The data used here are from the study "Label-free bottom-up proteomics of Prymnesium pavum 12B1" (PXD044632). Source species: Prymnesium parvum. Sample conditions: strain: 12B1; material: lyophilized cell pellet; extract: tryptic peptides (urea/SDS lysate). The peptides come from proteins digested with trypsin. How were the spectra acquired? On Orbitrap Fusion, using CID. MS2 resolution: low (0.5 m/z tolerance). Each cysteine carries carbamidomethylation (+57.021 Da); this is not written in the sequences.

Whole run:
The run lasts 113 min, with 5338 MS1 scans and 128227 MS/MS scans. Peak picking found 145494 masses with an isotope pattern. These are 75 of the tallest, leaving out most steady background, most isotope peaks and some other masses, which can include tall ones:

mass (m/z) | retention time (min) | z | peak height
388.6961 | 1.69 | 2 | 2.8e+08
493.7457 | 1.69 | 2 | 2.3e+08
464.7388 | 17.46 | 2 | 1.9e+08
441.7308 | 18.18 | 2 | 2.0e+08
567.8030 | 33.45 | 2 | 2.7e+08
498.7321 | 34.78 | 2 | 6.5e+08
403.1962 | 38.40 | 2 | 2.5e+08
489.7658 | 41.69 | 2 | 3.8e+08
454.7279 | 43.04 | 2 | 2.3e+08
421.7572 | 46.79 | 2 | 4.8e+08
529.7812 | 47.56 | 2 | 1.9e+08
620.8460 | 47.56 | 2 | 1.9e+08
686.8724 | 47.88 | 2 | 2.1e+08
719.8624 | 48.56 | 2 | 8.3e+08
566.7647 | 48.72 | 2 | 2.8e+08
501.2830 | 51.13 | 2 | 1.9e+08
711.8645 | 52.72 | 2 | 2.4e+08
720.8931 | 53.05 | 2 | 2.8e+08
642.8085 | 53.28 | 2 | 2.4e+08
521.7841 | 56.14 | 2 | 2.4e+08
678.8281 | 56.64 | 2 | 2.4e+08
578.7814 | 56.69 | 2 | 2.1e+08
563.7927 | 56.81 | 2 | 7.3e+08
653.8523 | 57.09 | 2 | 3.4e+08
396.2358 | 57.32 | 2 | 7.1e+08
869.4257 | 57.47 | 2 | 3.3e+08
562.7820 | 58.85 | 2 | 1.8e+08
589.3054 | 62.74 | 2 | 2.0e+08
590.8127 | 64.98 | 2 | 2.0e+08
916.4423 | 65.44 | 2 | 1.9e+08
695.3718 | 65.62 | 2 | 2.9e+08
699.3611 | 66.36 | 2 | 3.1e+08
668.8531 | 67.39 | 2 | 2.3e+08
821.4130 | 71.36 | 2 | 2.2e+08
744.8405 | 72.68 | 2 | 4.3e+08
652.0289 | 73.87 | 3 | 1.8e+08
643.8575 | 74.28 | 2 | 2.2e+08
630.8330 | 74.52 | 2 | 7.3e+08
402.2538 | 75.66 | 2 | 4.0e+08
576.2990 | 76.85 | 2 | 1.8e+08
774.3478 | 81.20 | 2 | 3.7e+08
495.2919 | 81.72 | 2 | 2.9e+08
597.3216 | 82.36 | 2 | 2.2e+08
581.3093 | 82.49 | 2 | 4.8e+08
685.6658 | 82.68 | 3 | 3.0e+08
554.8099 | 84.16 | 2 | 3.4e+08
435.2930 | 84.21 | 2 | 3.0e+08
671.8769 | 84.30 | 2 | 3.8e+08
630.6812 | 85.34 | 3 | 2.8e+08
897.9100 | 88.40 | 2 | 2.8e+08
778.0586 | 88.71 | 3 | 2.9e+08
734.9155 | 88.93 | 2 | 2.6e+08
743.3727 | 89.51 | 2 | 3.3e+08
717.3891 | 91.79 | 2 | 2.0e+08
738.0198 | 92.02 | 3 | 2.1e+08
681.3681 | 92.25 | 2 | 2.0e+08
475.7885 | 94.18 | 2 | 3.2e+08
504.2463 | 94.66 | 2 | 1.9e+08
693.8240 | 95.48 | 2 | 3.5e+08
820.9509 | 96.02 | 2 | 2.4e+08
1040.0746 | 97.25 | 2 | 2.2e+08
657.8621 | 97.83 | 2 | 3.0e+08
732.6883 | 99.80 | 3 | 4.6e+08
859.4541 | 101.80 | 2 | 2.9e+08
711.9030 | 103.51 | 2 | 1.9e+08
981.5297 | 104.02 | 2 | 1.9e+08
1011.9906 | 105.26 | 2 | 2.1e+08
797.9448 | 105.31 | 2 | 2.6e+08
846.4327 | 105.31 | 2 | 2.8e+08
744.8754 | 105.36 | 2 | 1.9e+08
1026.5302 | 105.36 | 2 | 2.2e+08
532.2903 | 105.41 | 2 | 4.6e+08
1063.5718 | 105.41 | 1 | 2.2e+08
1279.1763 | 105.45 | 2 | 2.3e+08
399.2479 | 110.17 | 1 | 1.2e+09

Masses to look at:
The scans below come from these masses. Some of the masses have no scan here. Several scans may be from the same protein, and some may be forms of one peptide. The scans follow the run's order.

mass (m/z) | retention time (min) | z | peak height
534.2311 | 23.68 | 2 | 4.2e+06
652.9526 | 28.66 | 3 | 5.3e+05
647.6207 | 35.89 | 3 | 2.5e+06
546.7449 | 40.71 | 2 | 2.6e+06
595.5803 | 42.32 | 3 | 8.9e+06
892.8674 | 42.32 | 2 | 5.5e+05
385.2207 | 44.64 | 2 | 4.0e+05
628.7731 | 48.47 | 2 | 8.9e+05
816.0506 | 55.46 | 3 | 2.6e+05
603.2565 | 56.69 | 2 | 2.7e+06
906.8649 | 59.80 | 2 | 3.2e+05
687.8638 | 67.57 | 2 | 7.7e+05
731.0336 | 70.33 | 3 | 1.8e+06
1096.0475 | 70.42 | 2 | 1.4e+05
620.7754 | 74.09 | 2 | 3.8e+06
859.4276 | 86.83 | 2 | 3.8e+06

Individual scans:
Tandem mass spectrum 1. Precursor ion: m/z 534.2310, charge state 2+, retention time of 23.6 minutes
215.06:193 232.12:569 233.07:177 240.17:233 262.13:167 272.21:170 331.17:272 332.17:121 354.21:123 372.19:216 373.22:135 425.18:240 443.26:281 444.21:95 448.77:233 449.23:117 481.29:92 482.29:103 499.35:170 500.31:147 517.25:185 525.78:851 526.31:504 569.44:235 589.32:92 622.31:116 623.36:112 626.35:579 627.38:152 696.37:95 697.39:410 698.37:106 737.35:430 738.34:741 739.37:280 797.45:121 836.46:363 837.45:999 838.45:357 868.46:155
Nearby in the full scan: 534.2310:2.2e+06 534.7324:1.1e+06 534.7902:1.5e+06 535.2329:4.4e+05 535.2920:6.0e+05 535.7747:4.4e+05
Peak annotations:
232.12 → b2
262.13 → y2
331.17 → b3
622.31 → y5
737.35 → y6
836.46 → y7
Top candidate: ACVDTCVSR - 99%

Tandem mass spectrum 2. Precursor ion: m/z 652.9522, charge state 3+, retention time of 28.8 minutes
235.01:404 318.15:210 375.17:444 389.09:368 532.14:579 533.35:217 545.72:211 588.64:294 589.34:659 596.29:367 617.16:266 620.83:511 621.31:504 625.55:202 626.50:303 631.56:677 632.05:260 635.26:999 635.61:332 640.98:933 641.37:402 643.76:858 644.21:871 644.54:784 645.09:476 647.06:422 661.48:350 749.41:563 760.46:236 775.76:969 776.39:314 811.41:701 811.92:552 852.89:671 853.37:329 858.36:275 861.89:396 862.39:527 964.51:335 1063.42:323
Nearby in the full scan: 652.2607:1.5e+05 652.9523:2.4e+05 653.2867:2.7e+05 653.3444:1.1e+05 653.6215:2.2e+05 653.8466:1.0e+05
Peak annotations:
235.01 → b2
318.15 → b3-18
643.76 → y11^2
647.06 → prec-18^3
661.48 → y5
760.46 → y6
775.76 → y13^2
811.41 → y14^2
862.39 → y15^2
Top candidate: M[Oxidation]STAYTAHSCAVQEQTR - 90%

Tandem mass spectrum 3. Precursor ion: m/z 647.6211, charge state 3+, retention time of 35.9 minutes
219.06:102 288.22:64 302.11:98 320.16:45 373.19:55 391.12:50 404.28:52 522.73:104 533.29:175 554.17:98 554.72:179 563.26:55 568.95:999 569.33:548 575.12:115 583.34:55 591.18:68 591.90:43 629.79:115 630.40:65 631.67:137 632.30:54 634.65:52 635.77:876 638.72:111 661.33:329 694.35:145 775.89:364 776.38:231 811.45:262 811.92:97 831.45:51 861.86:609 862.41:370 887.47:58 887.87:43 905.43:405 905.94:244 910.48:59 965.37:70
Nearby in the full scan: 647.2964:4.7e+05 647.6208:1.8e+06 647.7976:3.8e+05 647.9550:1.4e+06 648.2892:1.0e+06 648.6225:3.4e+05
Compared with scan 2, this peptide measures about 15.99 Da lighter. Recurring here: scan 2's y5, y13^2 and y14^2. Moved by the same mass: scan 2's b2 to 219.06.
Peak annotations:
219.06 → b2
302.11 → b3-18
320.16 → b3
373.19 → b4-18
391.12 → b4
404.28 → y3
533.29 → y4
554.17 → b5
575.12 → y15^3
591.18 → b11^2
661.33 → y5
694.35 → y12^2
775.89 → y13^2
811.45 → y14^2
831.45 → y7
861.86 → y15^2
905.43 → y16^2
Top candidate: MSTAYTAHSCAVQEQTR - 99%

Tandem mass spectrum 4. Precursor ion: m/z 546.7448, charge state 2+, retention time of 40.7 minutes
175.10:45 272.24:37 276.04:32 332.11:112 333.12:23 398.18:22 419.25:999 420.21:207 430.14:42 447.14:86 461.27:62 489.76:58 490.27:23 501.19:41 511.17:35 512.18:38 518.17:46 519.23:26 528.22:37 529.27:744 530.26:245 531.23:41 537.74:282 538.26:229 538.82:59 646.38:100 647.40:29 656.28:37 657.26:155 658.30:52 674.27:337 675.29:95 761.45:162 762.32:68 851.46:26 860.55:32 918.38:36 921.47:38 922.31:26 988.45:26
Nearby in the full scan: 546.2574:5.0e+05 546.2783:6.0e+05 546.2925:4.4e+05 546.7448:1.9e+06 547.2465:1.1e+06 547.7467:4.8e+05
Peak annotations:
175.10 → y1
332.11 → b3
419.25 → y3
420.21 → y3 iso1
430.14 → b4-17
447.14 → b4
461.27 → y7^2
489.76 → y8^2
518.17 → a5
528.22 → b5-18
529.27 → b5-17 or y4-18
537.74 → prec-18^2
646.38 → y5
647.40 → y5 iso1
656.28 → b6-18
657.26 → b6-17
658.30 → b6-17 iso1
674.27 → b6
675.29 → b6 iso1
761.45 → y6
762.32 → y6 iso1
918.38 → b8
921.47 → y7
922.31 → y7 iso1
Top candidate: NGCDVQPFR - 99%

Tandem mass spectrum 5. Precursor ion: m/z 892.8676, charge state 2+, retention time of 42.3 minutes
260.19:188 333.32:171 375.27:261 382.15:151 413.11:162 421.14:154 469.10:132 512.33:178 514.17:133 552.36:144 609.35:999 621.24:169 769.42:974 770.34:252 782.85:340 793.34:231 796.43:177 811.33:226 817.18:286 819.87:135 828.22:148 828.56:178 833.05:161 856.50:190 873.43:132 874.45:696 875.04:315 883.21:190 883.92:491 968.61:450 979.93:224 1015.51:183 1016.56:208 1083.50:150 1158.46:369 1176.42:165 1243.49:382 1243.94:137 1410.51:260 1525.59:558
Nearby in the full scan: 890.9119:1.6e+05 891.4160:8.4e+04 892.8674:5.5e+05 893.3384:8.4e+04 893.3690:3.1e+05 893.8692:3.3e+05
Peak annotations:
260.19 → y2
375.27 → y3
512.33 → y4
514.17 → a5
609.35 → y5
769.42 → y6
770.34 → y6 iso1
782.85 → y13^2
817.18 → b7
819.87 → b14^2
883.92 → prec-18^2
968.61 → y8
1016.56 → b9
1083.50 → y9
1158.46 → b10-18
1176.42 → b10
1243.49 → y10
1410.51 → b12
1525.59 → b13
Top candidate: YGTGYCDAQCPHDLK - 99%

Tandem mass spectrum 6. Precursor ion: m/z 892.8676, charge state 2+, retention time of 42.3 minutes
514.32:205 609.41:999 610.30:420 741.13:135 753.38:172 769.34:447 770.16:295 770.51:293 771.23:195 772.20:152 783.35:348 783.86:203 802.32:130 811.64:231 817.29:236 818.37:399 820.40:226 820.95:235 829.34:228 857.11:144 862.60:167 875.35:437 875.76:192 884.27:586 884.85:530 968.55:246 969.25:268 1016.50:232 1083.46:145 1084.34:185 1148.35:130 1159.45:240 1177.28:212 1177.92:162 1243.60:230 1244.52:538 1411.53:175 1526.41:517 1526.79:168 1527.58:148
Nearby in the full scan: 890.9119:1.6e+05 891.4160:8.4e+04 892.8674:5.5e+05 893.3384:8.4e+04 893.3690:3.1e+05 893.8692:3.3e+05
The same precursor as scan 5 and at about the same time. The peaks in common include scan 5's b7, b9, y5, y6, y8, y9 and y10.
Peak annotations:
514.32 → a5
609.41 → y5
610.30 → y5 iso1
769.34 → y6
811.64 → y14^2
817.29 → b7
884.27 → prec-18^2
884.85 → prec-17^2
968.55 → y8
1016.50 → b9
1083.46 → y9
1159.45 → b10-17
1243.60 → y10
Top candidate: YGTGYCDAQCPHDLK - 90%

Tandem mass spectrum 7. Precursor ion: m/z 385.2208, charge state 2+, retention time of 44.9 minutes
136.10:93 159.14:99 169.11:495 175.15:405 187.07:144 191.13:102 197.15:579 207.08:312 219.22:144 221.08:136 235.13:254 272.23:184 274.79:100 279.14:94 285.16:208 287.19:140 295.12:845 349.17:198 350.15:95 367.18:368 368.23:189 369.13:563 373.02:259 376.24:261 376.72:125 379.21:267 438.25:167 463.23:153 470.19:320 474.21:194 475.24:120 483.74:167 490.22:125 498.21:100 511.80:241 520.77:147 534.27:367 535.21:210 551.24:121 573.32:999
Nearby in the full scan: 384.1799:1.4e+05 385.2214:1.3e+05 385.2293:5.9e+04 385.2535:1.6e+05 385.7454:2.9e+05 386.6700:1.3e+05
Peak annotations: no assignments
Top candidate: no confident match

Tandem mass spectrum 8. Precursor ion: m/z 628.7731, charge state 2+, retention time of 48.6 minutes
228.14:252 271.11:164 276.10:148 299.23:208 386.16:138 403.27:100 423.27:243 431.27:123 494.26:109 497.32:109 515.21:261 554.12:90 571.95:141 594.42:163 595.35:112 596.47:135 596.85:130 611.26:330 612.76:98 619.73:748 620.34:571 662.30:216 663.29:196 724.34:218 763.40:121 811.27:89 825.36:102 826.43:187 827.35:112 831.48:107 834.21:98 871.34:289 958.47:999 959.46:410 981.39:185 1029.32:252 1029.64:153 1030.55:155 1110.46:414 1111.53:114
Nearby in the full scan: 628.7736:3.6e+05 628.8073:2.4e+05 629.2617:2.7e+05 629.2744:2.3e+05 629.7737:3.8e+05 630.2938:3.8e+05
Peak annotations:
228.14 → b3
271.11 → a4
276.10 → y2
299.23 → b4
386.16 → b5
423.27 → y3
494.26 → y4
515.21 → b6-18 or y9^2
571.95 → y10^2
619.73 → prec-18^2
724.34 → y6
763.40 → b8
834.21 → b9
871.34 → y7
958.47 → y8
959.46 → y8 iso1
981.39 → b10
1029.32 → y9
1110.46 → b11
1111.53 → b11 iso1
Top candidate: GGLASM[Oxidation]DDAFEK - 99%

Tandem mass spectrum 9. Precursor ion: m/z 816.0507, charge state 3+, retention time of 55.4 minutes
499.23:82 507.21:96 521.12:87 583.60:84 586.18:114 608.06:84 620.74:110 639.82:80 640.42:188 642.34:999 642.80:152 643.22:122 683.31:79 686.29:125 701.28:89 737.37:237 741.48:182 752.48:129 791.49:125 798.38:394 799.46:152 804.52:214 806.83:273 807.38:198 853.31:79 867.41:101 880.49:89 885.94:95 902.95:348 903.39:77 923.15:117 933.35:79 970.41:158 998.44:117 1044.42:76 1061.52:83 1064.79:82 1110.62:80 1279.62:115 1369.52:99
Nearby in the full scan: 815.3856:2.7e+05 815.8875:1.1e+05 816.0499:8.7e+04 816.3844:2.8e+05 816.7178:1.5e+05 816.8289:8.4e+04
Peak annotations:
507.21 → b5
620.74 → y11^2
642.34 → y6
741.48 → y7
752.48 → b8
853.31 → b16^2
902.95 → b17^2
970.41 → y18^2
998.44 → y9
1044.42 → b20^2
1064.79 → y20^2
1110.62 → y10-17
Top candidate: GTCSTTSGNPKDLEEQVPNANVK - 90%

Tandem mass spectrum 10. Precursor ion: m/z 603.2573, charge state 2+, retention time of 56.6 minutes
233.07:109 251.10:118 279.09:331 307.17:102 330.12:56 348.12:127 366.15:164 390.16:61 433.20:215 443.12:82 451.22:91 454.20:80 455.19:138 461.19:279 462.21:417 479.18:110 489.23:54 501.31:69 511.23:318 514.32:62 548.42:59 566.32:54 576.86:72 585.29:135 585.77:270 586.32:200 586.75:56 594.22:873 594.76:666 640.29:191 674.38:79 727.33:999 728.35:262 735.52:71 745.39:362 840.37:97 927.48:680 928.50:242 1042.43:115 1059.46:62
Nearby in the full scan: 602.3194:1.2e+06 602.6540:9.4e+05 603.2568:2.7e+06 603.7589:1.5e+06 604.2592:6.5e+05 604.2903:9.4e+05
Peak annotations:
251.10 → a2
279.09 → b2
307.17 → y2
348.12 → b3-18
366.15 → b3
451.22 → a4
454.20 → y3
455.19 → y8-18^2
461.19 → b4-18
479.18 → b4
511.23 → y4
548.42 → b5-18
566.32 → b5
594.22 → prec-18^2
640.29 → y5
727.33 → y6
728.35 → y6 iso1
840.37 → y7
927.48 → y8
928.50 → y8 iso1
1042.43 → y9
1059.46 → b9
Top candidate: YDSISEGFCK - 99%

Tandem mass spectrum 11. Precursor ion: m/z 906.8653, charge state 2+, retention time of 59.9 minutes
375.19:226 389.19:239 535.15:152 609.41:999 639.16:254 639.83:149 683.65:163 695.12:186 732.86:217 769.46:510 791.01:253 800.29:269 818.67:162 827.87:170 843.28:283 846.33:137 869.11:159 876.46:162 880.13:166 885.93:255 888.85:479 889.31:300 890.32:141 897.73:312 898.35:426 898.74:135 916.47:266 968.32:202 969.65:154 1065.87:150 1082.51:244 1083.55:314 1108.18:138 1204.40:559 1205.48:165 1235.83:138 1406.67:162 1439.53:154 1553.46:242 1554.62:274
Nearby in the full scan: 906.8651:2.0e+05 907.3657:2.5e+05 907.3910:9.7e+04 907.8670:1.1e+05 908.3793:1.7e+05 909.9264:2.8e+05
Relative to scan 5, this peptide measures about 28.00 Da heavier. Recurring here: scan 5's y3, y5, y6, y8 and y9. Moved by the same mass: scan 5's b10 to 1204.40, b13 to 1553.46.
Peak annotations:
375.19 → y3
389.19 → b4-18
609.41 → y5
769.46 → y6
916.47 → b8
968.32 → y8
1083.55 → y9
1204.40 → b10
1205.48 → b10 iso1
1406.67 → y11
1553.46 → b13
1554.62 → b13 iso1
Top candidate: [Formyl]-YGTGYCDAQCPHDLK - 90%

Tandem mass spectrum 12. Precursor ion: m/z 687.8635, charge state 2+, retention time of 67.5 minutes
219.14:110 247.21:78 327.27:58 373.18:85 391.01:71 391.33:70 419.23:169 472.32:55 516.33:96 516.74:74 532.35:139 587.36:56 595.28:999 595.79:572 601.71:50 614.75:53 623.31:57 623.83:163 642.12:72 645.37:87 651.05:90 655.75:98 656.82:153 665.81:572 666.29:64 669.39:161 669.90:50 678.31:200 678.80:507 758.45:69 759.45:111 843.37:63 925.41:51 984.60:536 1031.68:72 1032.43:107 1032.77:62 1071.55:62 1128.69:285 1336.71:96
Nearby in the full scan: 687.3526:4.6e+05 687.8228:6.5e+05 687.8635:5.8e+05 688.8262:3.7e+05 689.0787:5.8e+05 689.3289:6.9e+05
Peak annotations:
219.14 → a2
247.21 → b2
373.18 → b4-18
391.33 → b4
419.23 → y4
532.35 → y5
645.37 → y6
678.80 → prec-18^2
758.45 → y7
843.37 → b8
984.60 → y9
1071.55 → y10
1128.69 → y11
Top candidate: M[Oxidation]VGSPEIILGQSK - 99%

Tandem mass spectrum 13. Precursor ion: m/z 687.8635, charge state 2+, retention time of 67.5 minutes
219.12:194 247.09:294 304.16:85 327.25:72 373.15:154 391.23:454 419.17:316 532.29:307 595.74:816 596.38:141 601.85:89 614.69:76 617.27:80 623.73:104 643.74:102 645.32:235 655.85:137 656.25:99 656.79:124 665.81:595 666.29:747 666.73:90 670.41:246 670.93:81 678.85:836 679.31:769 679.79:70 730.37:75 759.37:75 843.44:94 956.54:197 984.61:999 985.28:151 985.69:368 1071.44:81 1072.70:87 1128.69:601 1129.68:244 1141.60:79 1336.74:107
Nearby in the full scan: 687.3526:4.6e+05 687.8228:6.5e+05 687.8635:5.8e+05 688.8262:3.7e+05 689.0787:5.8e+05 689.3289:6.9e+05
Same precursor as scan 12 and at about the same time. Recurring here: scan 12's b2, b4, b8, y4, y5, y6, y9 and y11.
Peak annotations:
219.12 → a2
247.09 → b2
304.16 → b3
373.15 → b4-18
391.23 → b4
419.17 → y4
532.29 → y5
614.69 → y12^2
617.27 → b6
645.32 → y6
678.85 → prec-18^2
730.37 → b7
843.44 → b8
956.54 → b9
984.61 → y9
1128.69 → y11
1129.68 → y11 iso1
1141.60 → b11
Top candidate: M[Oxidation]VGSPEIILGQSK - 99%

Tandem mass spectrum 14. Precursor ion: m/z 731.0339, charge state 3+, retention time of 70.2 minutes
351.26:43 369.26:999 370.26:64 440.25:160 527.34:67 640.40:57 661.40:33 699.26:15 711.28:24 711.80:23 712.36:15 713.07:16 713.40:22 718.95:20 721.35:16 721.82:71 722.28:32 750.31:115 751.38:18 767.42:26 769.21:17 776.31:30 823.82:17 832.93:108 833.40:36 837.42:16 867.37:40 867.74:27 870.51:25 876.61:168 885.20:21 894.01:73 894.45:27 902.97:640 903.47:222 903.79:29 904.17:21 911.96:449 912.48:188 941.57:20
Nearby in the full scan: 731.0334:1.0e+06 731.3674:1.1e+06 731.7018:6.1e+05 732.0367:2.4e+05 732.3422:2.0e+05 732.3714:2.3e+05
Peak annotations:
351.26 → y3-18
369.26 → y3
370.26 → y3 iso1
440.25 → y4
527.34 → y5
640.40 → y6
661.40 → b13^2
711.80 → b14^2
750.31 → b7
751.38 → b7 iso1
767.42 → b15-18^2
776.31 → b15^2
832.93 → b16^2
870.51 → y8
876.61 → b17^2
902.97 → b18-18^2
911.96 → b18^2
941.57 → y9
Top candidate: HALVDDVPSSTQATELSAPPR - 90%

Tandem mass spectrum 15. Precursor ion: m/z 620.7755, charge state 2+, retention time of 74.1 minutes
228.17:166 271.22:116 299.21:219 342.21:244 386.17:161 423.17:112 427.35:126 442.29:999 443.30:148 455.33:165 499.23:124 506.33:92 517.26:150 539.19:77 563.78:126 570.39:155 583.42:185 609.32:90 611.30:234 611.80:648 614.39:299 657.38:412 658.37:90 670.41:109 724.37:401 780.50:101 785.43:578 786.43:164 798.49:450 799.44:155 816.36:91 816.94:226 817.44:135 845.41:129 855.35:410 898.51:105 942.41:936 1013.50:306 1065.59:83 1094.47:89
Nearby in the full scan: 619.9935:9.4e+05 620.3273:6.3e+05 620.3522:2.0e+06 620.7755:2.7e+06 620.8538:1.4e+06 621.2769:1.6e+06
Relative to scan 8, this peptide measures about 16.00 Da lighter. The peaks in common include scan 8's b3, b4, b5, y3 and y6. Shifted by that mass, divided by the ion's charge: scan 8's b11 to 1094.47, y7 to 855.35, y8 to 942.41, y9 to 1013.50, y10^2 to 563.78.
Peak annotations:
228.17 → b3
271.22 → a4
299.21 → b4
386.17 → b5
423.17 → y3
499.23 → b6-18
517.26 → b6
563.78 → y10^2
583.42 → y11-18^2
609.32 → y5
611.80 → prec-18^2
724.37 → y6
855.35 → y7
942.41 → y8
1013.50 → y9
1094.47 → b11
Top candidate: GGLASMDDAFEK - 99%

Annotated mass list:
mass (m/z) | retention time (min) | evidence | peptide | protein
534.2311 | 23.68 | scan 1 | ACVDTCVSR | cellulose 1,4-beta-cellobiosidase (non-reducing end) (A0AB34JAQ8)
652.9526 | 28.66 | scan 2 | M[Oxidation]STAYTAHSCAVQEQTR | cellulose 1,4-beta-cellobiosidase (non-reducing end) (A0AB34JAQ8)
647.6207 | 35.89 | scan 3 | MSTAYTAHSCAVQEQTR | cellulose 1,4-beta-cellobiosidase (non-reducing end) (A0AB34JAQ8)
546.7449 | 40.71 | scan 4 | NGCDVQPFR | cellulose 1,4-beta-cellobiosidase (non-reducing end) (A0AB34JAQ8)
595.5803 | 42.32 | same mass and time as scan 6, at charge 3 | YGTGYCDAQCPHDLK | cellulose 1,4-beta-cellobiosidase (non-reducing end) (A0AB34JAQ8)
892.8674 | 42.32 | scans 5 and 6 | YGTGYCDAQCPHDLK | cellulose 1,4-beta-cellobiosidase (non-reducing end) (A0AB34JAQ8)
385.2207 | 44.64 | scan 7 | unassigned | -
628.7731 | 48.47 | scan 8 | GGLASM[Oxidation]DDAFEK | cellulose 1,4-beta-cellobiosidase (non-reducing end) (A0AB34JAQ8)
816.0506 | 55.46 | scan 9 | GTCSTTSGNPKDLEEQVPNANVK | cellulose 1,4-beta-cellobiosidase (non-reducing end) (A0AB34JAQ8)
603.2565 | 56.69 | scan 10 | YDSISEGFCK | cellulose 1,4-beta-cellobiosidase (non-reducing end) (A0AB34JAQ8)
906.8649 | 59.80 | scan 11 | [Formyl]-YGTGYCDAQCPHDLK | cellulose 1,4-beta-cellobiosidase (non-reducing end) (A0AB34JAQ8)
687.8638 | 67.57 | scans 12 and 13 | M[Oxidation]VGSPEIILGQSK | cellulose 1,4-beta-cellobiosidase (non-reducing end) (A0AB34JAQ8)
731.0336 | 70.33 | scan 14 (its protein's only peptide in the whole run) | HALVDDVPSSTQATELSAPPR | Aquaporin (A0AB34IG33) (rests on one peptide)
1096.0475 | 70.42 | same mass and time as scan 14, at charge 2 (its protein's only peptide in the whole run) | HALVDDVPSSTQATELSAPPR | Aquaporin (A0AB34IG33) (rests on one peptide)
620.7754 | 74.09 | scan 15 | GGLASMDDAFEK | cellulose 1,4-beta-cellobiosidase (non-reducing end) (A0AB34JAQ8)
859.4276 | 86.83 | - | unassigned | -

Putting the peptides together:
- Scans 1, 2, 3, 4, 5, 6, 8, 9, 10, 11, 12, 13 and 15: 8 peptides of cellulose 1,4-beta-cellobiosidase (non-reducing end) (AB1Y20_002303, A0AB34JAQ8). These scans cover residues 186-200, 240-256, 277-285, 336-358, 374-385, 420-442 and 495-503 of its 598 residues.